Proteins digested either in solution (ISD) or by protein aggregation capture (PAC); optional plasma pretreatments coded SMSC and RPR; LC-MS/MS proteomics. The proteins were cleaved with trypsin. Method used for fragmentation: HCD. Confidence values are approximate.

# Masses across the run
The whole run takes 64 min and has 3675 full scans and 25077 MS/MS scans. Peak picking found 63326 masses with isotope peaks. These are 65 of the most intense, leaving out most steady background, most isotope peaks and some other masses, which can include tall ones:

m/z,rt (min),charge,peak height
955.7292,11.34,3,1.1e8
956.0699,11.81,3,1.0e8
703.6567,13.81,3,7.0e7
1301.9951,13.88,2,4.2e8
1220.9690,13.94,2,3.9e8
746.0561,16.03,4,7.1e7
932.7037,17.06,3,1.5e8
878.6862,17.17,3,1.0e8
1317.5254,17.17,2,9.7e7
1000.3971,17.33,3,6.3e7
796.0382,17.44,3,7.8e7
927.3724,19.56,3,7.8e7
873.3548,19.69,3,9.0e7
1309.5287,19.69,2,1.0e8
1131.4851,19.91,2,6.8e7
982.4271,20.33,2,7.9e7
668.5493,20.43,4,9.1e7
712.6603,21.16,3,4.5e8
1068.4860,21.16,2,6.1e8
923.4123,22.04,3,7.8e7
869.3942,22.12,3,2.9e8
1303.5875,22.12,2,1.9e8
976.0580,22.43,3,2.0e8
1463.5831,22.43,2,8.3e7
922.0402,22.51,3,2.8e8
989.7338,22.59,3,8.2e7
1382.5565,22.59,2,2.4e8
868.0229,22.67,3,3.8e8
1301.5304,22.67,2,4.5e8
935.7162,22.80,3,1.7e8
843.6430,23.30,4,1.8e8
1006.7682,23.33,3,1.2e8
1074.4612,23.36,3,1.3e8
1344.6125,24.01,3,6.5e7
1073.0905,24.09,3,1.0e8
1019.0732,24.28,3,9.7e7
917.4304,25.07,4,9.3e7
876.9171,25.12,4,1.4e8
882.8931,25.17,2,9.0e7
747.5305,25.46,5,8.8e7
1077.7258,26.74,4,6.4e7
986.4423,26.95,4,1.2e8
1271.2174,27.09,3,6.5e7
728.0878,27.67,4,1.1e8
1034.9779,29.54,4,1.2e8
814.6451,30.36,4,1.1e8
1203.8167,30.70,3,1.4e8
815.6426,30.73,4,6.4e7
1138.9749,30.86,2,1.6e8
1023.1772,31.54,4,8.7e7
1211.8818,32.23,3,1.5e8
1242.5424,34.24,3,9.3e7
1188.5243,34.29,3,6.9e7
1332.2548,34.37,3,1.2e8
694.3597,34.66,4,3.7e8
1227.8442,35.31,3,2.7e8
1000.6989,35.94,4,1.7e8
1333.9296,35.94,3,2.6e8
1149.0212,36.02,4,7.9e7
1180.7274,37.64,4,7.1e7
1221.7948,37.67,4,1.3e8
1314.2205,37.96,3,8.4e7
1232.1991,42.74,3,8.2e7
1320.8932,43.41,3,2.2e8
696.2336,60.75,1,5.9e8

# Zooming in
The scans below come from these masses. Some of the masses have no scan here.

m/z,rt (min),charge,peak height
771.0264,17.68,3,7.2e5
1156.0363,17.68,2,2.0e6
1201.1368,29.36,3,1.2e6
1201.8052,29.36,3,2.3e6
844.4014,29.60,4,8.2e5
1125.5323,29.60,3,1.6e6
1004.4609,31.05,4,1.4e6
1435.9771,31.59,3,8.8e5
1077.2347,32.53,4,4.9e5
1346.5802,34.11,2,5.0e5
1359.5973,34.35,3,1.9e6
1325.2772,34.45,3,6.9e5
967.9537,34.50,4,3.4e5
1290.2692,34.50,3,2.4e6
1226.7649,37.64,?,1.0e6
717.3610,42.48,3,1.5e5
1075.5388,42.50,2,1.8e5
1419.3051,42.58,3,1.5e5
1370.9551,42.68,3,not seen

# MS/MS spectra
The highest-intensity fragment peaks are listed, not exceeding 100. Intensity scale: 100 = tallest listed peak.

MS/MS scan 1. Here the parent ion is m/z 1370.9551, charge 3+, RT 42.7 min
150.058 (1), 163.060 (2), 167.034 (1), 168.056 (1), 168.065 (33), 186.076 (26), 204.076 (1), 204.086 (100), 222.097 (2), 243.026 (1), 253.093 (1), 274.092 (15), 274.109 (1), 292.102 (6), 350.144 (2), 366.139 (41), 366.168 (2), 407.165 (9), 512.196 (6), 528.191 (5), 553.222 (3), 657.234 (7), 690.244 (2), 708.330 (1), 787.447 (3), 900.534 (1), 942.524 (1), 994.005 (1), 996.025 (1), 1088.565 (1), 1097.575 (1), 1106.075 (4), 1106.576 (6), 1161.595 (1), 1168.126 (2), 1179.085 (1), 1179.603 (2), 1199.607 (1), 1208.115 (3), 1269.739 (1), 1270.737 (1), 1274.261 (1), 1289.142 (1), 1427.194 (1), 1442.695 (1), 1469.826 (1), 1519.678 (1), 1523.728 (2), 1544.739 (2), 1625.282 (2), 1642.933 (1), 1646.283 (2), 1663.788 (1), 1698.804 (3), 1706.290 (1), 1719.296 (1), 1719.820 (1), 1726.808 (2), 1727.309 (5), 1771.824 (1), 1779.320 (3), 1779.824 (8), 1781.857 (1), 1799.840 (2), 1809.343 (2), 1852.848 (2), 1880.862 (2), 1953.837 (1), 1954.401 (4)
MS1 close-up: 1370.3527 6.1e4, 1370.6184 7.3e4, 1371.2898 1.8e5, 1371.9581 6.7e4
First choice: DHN[+2100.7615]ATSILQQLPLLSAMR at M+2
Confidence: highly likely, 90%
Alternative assignments: -
Fragment matches: 787.447: y7, 900.534: y8, 1269.739: y11, 253.093: b2, 168.065: HexNAc-2H2O oxonium, 186.076: HexNAc-H2O oxonium, 204.086: HexNAc oxonium, 274.092: NeuAc-H2O oxonium, 292.102: NeuAc oxonium, 366.139: HexHexNAc oxonium, 512.196: HexHexNAcFuc oxonium, 528.191: Hex2HexNAc oxonium, 657.234: HexHexNAcNeuAc oxonium, 1106.075: Y1^2, 1179.085: Y1+Fuc^2, 1106.576: Y1^2 isotope, 1270.737: y11 isotope

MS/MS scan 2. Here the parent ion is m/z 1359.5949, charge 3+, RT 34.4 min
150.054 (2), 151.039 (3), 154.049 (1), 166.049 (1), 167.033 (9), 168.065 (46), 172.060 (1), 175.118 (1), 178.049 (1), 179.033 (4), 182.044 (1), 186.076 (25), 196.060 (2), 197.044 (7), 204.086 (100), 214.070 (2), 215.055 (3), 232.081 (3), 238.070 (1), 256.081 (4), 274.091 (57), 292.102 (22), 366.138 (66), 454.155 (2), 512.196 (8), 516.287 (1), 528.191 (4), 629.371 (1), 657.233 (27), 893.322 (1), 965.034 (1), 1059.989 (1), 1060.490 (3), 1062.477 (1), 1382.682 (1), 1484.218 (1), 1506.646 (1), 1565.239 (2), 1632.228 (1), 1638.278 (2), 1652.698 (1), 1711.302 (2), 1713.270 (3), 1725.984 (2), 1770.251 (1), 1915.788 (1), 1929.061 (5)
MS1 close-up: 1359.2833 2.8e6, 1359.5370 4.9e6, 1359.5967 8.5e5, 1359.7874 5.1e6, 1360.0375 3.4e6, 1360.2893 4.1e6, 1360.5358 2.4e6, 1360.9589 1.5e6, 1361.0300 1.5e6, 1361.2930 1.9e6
First choice: not identified

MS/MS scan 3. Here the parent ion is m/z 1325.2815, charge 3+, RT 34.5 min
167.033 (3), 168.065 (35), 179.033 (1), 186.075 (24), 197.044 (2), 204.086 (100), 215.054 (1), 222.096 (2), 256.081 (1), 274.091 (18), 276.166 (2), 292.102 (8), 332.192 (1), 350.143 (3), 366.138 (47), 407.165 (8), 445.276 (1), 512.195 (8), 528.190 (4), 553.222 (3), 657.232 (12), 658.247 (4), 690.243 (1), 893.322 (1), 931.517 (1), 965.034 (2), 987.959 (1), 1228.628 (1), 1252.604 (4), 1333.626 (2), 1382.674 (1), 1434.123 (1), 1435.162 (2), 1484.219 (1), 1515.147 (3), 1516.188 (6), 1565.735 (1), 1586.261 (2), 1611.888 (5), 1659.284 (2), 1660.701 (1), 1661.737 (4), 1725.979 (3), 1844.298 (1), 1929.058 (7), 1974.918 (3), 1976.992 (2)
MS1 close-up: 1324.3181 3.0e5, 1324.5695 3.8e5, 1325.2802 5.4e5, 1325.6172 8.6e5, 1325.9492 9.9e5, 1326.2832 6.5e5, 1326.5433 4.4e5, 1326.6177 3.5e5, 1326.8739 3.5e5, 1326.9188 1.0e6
First choice: unknown

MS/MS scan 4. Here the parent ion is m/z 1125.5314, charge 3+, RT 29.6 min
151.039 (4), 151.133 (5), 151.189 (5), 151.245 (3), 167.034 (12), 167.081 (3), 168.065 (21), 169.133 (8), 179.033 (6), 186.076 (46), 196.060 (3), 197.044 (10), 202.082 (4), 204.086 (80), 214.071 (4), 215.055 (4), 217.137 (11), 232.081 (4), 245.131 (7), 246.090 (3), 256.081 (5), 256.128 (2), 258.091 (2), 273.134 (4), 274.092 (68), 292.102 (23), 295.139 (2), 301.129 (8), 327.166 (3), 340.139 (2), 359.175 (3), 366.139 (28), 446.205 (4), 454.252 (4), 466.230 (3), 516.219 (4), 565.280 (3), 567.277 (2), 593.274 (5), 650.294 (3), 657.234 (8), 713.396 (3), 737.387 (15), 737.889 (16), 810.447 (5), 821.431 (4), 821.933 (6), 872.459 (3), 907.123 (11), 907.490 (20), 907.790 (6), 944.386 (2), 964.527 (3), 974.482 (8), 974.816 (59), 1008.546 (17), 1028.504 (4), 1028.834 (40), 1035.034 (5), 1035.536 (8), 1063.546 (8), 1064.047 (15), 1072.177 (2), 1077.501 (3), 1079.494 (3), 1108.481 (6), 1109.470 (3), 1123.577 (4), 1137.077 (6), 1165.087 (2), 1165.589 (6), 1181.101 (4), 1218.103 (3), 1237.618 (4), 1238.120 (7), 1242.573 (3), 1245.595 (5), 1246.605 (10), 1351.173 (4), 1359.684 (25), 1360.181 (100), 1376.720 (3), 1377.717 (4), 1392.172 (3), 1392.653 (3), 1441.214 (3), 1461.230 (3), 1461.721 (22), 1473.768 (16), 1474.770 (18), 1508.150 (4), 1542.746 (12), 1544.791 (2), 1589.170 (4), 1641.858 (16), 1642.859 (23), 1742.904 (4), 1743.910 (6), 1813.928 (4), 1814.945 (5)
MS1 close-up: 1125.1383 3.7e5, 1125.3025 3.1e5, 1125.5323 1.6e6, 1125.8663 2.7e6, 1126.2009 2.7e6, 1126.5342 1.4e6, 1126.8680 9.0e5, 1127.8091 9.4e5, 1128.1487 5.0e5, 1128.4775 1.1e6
First choice: IMNSFGPSAATPAPPGVDTPPPSRPEK, carrying O-linked sugar of composition HexNAc1Hex1NeuAc1 (+656.228 Da) at an undetermined site
Confidence: highly likely, 90%
Alternative assignments: -
Fragment matches: 713.396: y6, 810.447: y7, 907.490: y8, 454.252: y8^2, 1008.546: y9, 1123.577: y10, 1376.720: y13, 1473.768: y14, 737.387: y14^2, 1544.791: y15, 1641.858: y16, 821.431: y16^2, 1742.904: y17, 1813.928: y18, 1035.034: y21^2, 1063.546: y22^2, 1137.077: y23^2, 1237.618: y25^2, 245.131: b2, 359.175: b3, 446.205: b4, 593.274: b5, 650.294: b6, 1077.501: b11, 1245.595: b13, 1359.684: y13-NH3, 217.137: a2, 565.280: a5, 168.065: HexNAc-2H2O oxonium, 186.076: HexNAc-H2O oxonium, 204.086: HexNAc oxonium, 274.092: NeuAc-H2O oxonium, 292.102: NeuAc oxonium, 366.139: HexHexNAc oxonium, 657.234: HexHexNAcNeuAc oxonium, 974.482: Y1^3, 1461.230: Y1^2, 202.082: int NS, 246.090: int MN, 256.128: int PSA, 327.166: int PSAA, 466.230: int PPGVD, 567.277: int PPGVDT, 737.889: y14^2 isotope, 821.933: y16^2 isotope, 1035.536: y21^2 isotope, 1064.047: y22^2 isotope, 1238.120: y25^2 isotope, 1377.717: y13 isotope, 1474.770: y14 isotope, 1642.859: y16 isotope, 1743.910: y17 isotope, 1814.945: y18 isotope

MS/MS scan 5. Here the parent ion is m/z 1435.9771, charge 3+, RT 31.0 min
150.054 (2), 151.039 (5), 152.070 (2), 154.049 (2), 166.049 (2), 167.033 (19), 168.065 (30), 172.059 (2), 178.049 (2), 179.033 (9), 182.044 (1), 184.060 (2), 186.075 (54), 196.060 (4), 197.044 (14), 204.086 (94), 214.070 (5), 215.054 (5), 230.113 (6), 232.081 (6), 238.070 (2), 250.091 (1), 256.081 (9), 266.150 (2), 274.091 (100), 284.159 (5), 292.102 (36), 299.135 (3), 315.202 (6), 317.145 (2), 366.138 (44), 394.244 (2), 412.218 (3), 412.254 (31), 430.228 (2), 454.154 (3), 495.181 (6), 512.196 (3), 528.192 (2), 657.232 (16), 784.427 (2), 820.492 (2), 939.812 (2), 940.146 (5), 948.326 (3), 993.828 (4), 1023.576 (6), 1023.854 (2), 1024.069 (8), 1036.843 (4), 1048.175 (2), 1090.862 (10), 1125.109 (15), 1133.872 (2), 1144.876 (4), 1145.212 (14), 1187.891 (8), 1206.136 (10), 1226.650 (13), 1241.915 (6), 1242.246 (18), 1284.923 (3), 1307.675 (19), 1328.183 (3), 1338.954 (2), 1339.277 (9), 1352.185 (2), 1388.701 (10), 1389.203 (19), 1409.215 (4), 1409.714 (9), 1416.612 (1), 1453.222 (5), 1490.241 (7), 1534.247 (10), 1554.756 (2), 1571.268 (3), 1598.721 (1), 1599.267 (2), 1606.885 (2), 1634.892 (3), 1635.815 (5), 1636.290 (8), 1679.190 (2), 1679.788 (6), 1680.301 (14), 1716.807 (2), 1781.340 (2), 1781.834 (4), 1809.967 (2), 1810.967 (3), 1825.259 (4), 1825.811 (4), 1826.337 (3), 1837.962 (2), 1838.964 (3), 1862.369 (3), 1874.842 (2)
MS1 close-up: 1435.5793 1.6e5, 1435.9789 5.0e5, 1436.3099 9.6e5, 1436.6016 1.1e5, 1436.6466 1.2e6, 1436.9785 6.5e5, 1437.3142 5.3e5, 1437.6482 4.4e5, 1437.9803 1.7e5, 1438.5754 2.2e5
First choice: no peptide assigned

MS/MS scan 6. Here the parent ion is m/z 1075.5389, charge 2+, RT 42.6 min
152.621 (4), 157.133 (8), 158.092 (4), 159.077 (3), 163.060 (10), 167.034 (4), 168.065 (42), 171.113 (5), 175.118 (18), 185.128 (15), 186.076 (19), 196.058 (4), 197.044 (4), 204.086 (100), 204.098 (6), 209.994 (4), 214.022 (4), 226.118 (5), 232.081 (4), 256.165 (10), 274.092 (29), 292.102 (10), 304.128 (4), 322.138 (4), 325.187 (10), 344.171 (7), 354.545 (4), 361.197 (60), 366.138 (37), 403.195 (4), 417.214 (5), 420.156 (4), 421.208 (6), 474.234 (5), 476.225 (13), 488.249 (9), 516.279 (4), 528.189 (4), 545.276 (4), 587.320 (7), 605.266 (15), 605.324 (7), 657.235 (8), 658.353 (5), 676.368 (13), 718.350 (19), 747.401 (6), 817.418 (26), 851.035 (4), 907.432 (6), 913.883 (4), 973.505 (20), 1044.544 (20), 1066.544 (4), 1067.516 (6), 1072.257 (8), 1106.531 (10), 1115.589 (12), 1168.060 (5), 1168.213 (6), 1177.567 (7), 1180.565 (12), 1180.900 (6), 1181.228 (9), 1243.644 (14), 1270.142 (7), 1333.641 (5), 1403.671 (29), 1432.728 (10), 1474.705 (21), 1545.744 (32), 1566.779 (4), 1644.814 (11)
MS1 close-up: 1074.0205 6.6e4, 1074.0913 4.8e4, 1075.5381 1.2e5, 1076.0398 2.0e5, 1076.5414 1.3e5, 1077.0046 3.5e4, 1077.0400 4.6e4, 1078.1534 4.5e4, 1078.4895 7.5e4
First choice: ALASYVAAC[+57.0215]QAAGVVIEDWR
Confidence: almost certain, 99%
Alternative assignments: -
Fragment matches: 175.118: y1, 361.197: y2, 476.225: y3, 605.266: y4, 718.350: y5, 817.418: y6, 973.505: y8, 1044.544: y9, 1115.589: y10, 1243.644: y11, 1403.671: y12, 1474.705: y13, 1545.744: y14, 1644.814: y15, 185.128: b2, 256.165: b3, 605.324: b6, 676.368: b7, 747.401: b8, 907.432: b9, 1106.531: b11, 1177.567: b12, 1333.641: b14, 1432.728: b15, 158.092: y1-NH3, 344.171: y2-NH3, 325.187: b4-H2O, 488.249: b5-H2O, 587.320: b6-H2O, 658.353: b7-H2O, 157.133: a2, 159.077: int AS, 171.113: int VA, 304.128: int ASY-H2O, 322.138: int ASY, 421.208: int ASYV

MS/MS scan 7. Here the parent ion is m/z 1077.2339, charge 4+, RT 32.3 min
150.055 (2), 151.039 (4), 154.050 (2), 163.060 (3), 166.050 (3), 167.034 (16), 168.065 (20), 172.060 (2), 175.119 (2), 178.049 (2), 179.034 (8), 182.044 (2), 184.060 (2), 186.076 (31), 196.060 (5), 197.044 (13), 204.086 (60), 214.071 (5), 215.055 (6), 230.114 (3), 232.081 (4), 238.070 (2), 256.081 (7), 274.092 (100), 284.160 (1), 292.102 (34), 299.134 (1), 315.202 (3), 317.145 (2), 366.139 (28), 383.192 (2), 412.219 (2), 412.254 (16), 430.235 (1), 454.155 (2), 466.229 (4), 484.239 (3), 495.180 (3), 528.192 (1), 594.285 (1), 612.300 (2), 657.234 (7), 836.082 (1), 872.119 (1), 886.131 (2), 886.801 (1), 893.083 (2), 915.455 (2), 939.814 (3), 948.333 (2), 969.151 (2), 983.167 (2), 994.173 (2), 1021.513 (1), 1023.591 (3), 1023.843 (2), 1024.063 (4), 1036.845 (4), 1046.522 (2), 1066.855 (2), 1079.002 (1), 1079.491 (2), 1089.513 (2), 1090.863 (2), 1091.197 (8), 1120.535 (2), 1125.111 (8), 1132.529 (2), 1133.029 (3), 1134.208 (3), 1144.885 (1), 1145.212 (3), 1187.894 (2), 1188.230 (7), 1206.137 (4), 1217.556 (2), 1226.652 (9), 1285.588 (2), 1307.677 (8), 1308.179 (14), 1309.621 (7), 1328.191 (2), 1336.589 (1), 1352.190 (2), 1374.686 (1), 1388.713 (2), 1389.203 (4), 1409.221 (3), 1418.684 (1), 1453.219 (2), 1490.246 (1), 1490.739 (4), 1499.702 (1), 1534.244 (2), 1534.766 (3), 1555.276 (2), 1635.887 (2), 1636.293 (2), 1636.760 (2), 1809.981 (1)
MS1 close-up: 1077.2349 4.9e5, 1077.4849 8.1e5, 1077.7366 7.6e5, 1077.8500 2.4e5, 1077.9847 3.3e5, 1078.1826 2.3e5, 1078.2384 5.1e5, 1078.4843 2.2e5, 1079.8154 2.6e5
First choice: no peptide assigned

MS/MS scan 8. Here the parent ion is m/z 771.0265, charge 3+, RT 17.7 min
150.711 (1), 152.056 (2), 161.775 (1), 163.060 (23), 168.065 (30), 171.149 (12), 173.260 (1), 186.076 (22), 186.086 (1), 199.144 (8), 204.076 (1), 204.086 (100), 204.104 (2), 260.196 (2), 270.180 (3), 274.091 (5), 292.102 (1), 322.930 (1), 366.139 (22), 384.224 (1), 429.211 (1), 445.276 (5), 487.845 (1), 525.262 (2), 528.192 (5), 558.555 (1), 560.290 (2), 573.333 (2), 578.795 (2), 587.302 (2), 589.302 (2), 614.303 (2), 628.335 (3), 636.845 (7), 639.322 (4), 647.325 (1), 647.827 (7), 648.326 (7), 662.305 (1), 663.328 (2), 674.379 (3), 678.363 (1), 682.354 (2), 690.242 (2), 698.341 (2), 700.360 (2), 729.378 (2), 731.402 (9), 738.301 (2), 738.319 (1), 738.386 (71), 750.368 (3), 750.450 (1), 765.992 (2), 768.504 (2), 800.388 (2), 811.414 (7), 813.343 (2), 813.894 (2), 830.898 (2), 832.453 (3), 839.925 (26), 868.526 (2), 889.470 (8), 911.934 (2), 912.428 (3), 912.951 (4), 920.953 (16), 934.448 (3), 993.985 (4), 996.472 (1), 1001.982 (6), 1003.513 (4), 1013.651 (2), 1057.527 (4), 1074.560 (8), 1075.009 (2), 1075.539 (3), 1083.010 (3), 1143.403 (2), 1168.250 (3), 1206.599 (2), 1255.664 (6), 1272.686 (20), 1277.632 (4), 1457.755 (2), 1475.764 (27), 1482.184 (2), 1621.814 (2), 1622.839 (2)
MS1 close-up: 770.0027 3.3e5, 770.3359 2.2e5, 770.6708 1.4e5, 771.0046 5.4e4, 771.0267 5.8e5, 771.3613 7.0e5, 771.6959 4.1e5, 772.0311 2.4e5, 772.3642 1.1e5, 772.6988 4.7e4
First choice: VVANGTGTQGQLK carrying about 1038 Da of N-glycan of unsettled composition
Confidence: highly likely, 90%
Alternative assignments: -
Fragment matches: 260.196: y2, 445.276: y4, 573.333: y5, 674.379: y6, 731.402: y7, 832.453: y8, 889.470: y9, 1003.513: y10, 199.144: b2, 270.180: b3, 384.224: b4, 700.360: b8, 1057.527: y11-NH3, 578.795: y12-NH3^2, 525.262: b6-NH3, 682.354: b8-H2O, 996.472: b11-NH3, 171.149: a2, 168.065: HexNAc-2H2O oxonium, 186.076: HexNAc-H2O oxonium, 204.086: HexNAc oxonium, 366.139: HexHexNAc oxonium, 528.192: Hex2HexNAc oxonium, 560.290: Y2^3, 614.303: Y3^3, 636.845: Y0^2, 738.386: Y1^2, 811.414: Y1+Fuc^2, 839.925: Y2^2, 912.951: Y2+Fuc^2, 920.953: Y3^2, 1001.982: Y4^2, 1083.010: Y5^2, 1272.686: Y0, 1475.764: Y1, 1621.814: Y1+Fuc, 186.086: int AN

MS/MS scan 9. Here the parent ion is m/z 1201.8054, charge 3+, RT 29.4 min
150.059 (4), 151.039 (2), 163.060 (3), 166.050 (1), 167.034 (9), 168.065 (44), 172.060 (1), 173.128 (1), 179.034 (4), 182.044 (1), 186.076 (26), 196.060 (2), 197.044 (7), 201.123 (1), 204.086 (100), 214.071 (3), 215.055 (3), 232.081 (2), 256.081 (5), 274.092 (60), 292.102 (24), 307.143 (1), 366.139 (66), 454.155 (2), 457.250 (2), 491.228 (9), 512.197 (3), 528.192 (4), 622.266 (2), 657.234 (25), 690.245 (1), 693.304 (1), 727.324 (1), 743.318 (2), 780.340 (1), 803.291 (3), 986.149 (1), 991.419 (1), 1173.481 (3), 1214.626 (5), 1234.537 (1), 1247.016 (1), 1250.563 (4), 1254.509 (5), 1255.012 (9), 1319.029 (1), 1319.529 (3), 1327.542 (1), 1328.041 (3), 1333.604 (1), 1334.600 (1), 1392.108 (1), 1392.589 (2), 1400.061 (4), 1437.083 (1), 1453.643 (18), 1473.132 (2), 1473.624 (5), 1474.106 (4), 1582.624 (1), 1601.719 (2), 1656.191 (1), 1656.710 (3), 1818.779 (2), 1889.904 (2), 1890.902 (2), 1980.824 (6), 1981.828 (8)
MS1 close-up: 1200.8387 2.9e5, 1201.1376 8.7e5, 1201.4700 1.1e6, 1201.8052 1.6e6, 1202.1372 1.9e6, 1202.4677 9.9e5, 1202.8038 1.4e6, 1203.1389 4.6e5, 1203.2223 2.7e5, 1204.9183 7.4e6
First choice: LGN[+2350.8304]WSAMPSC[+57.0215]K at M+2
Confidence: highly likely, 90%
Alternative assignments: -
Fragment matches: 307.143: y2, 491.228: y4, 622.266: y5, 693.304: y6, 780.340: y7, 743.318: b7-NH3, 168.065: HexNAc-2H2O oxonium, 186.076: HexNAc-H2O oxonium, 204.086: HexNAc oxonium, 274.092: NeuAc-H2O oxonium, 292.102: NeuAc oxonium, 366.139: HexHexNAc oxonium, 512.197: HexHexNAcFuc oxonium, 528.192: Hex2HexNAc oxonium, 657.234: HexHexNAcNeuAc oxonium, 727.324: Y1^2, 1250.563: Y0, 1453.643: Y1, 1656.710: Y2, 1818.779: Y3, 1980.824: Y4, 1981.828: Y4 isotope

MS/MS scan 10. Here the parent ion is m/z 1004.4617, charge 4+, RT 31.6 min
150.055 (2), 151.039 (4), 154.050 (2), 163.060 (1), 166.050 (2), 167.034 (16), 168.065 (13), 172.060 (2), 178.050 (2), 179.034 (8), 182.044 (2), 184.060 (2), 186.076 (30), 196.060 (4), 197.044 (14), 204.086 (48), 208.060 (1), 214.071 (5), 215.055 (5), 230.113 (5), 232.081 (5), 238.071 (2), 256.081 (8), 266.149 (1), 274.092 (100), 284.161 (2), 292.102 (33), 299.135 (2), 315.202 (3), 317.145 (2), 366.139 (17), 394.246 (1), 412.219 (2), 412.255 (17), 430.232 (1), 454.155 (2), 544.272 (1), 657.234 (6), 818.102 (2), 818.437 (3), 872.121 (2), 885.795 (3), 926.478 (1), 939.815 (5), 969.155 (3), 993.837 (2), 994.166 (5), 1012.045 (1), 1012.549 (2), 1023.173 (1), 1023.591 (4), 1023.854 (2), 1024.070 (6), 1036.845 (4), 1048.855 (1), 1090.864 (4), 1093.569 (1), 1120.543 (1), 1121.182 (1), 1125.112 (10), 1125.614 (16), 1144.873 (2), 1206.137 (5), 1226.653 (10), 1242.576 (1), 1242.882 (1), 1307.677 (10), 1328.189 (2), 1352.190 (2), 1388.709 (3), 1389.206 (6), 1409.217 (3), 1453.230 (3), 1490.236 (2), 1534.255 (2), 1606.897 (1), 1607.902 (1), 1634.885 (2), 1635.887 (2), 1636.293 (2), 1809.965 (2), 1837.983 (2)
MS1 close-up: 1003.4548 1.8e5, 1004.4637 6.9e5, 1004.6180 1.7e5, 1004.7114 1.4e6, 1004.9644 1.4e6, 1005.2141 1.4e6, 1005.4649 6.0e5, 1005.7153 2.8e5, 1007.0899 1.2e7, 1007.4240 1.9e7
First choice: no peptide assigned

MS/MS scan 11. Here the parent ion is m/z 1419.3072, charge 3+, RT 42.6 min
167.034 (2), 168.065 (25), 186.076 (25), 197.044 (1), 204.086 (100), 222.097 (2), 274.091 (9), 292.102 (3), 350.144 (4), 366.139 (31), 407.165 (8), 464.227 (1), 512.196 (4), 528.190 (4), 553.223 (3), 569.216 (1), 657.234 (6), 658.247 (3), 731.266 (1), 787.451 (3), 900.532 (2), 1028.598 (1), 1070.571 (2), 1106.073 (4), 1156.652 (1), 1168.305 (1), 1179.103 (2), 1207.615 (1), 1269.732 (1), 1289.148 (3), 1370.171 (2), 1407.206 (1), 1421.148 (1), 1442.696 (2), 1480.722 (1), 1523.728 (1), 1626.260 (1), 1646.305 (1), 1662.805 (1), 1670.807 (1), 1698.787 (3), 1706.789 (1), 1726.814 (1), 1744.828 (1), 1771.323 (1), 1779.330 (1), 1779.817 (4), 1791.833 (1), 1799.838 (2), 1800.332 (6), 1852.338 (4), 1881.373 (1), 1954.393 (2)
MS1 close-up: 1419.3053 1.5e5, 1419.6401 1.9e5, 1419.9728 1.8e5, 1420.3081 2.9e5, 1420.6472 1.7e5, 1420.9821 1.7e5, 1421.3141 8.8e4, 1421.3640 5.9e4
First choice: DHNATSILQQLPLLSAMR plus an N-glycan near 2247 Da; its composition is open, taking the precursor as the M+1 isotope peak
Confidence: highly likely, 90%
Alternative assignments: -
Fragment matches: 464.227: y4, 787.451: y7, 900.532: y8, 1028.598: y9, 1156.652: y10, 1269.732: y11, 168.065: HexNAc-2H2O oxonium, 186.076: HexNAc-H2O oxonium, 204.086: HexNAc oxonium, 274.091: NeuAc-H2O oxonium, 292.102: NeuAc oxonium, 366.139: HexHexNAc oxonium, 512.196: HexHexNAcFuc oxonium, 528.190: Hex2HexNAc oxonium, 657.234: HexHexNAcNeuAc oxonium, 1106.073: Y1^2, 1179.103: Y1+Fuc^2, 1207.615: Y2^2

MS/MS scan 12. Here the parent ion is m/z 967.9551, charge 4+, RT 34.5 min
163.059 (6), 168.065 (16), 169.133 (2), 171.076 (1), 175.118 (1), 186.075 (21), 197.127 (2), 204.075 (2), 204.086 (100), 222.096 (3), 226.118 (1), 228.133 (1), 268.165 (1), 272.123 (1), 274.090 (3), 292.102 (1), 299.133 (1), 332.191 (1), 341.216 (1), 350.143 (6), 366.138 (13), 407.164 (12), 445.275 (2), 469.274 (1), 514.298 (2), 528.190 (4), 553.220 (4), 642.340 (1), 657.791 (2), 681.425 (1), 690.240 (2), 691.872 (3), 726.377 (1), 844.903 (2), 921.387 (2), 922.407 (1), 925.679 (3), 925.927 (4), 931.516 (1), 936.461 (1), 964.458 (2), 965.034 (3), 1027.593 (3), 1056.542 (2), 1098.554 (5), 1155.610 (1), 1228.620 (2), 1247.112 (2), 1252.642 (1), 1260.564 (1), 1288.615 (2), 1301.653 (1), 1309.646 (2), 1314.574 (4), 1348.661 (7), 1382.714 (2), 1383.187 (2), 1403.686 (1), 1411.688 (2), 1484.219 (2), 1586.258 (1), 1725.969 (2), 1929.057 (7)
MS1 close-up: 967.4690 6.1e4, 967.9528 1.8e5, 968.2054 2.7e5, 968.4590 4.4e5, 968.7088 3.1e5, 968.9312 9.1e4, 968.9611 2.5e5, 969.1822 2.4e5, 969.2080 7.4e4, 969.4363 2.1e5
First choice: GLNIALVN[+2141.7880]GTTGAVLGQK at M+1
Confidence: highly likely, 90%
Alternative assignments: -
Fragment matches: 332.191: y3, 445.275: y4, 931.516: y10, 469.274: b5, 681.425: b7, 168.065: HexNAc-2H2O oxonium, 186.075: HexNAc-H2O oxonium, 204.086: HexNAc oxonium, 274.090: NeuAc-H2O oxonium, 292.102: NeuAc oxonium, 366.138: HexHexNAc oxonium, 528.190: Hex2HexNAc oxonium, 965.034: Y1^2, 1228.620: Y4^2, 1309.646: Y5^2, 1725.969: Y0, 1929.057: Y1, 228.133: int LN, 341.216: int LNI

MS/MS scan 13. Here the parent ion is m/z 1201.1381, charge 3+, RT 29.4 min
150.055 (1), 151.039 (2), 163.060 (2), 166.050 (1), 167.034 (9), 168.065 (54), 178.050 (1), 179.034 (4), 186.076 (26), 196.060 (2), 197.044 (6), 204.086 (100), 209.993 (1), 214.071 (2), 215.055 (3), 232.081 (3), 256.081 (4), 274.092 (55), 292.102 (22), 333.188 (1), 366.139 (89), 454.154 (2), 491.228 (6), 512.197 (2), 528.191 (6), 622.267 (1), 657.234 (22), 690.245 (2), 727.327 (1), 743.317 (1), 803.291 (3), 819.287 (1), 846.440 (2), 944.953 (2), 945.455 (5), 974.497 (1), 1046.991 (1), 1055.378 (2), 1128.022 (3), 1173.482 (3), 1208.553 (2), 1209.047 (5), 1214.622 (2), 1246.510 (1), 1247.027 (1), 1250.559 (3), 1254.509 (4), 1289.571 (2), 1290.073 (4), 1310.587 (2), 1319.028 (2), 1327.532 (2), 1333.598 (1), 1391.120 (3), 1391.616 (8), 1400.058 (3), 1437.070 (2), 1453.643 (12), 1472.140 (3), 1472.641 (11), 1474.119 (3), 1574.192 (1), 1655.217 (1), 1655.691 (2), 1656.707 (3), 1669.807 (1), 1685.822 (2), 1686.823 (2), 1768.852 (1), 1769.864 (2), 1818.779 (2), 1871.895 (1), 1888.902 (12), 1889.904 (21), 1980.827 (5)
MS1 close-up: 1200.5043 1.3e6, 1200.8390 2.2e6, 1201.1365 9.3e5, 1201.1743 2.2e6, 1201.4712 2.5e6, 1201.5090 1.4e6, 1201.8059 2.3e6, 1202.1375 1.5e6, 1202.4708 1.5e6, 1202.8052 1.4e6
First choice: LGN[+2350.8304]WSAMPSC[+57.0215]K
Confidence: highly likely, 90%
Alternative assignments: -
Fragment matches: 491.228: y4, 622.267: y5, 743.317: b7-NH3, 168.065: HexNAc-2H2O oxonium, 186.076: HexNAc-H2O oxonium, 204.086: HexNAc oxonium, 274.092: NeuAc-H2O oxonium, 292.102: NeuAc oxonium, 366.139: HexHexNAc oxonium, 512.197: HexHexNAcFuc oxonium, 528.191: Hex2HexNAc oxonium, 657.234: HexHexNAcNeuAc oxonium, 727.327: Y1^2, 1250.559: Y0, 1453.643: Y1, 1656.707: Y2, 1818.779: Y3, 1980.827: Y4

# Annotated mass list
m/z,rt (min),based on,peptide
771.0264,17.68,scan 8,"VVANGTGTQGQLK, glycosylated (about 1038 Da of glycan, composition uncertain)"
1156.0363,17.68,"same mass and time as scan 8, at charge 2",VVANGTGTQGQLK plus an N-glycan near 1038 Da; its composition is open
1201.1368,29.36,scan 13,LGN[+2350.8304]WSAMPSC[+57.0215]K
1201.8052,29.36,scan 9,LGN[+2350.8304]WSAMPSC[+57.0215]K at M+2
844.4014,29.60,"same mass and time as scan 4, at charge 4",IMNSFGPSAATPAPPGVDTPPPSRPEK with O-linked sugar of composition HexNAc1Hex1NeuAc1 (+656.228 Da) (unlocalised)
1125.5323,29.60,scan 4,IMNSFGPSAATPAPPGVDTPPPSRPEK with O-linked sugar of composition HexNAc1Hex1NeuAc1 (+656.228 Da) (unlocalised)
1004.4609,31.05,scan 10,unknown
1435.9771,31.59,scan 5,unknown
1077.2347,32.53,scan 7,unknown
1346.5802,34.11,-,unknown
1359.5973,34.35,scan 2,unknown
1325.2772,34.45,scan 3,unknown
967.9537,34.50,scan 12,GLNIALVN[+2141.7880]GTTGAVLGQK at M+1
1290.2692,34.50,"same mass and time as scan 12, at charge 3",GLNIALVN[+2141.7880]GTTGAVLGQK at M+1
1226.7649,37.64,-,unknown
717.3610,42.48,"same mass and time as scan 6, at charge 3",ALASYVAAC[+57.0215]QAAGVVIEDWR
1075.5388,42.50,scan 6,ALASYVAAC[+57.0215]QAAGVVIEDWR
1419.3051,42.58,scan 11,"DHNATSILQQLPLLSAMR plus an N-glycan near 2247 Da; its composition is open, taking the precursor as the M+1 isotope peak"
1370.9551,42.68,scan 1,DHN[+2100.7615]ATSILQQLPLLSAMR at M+2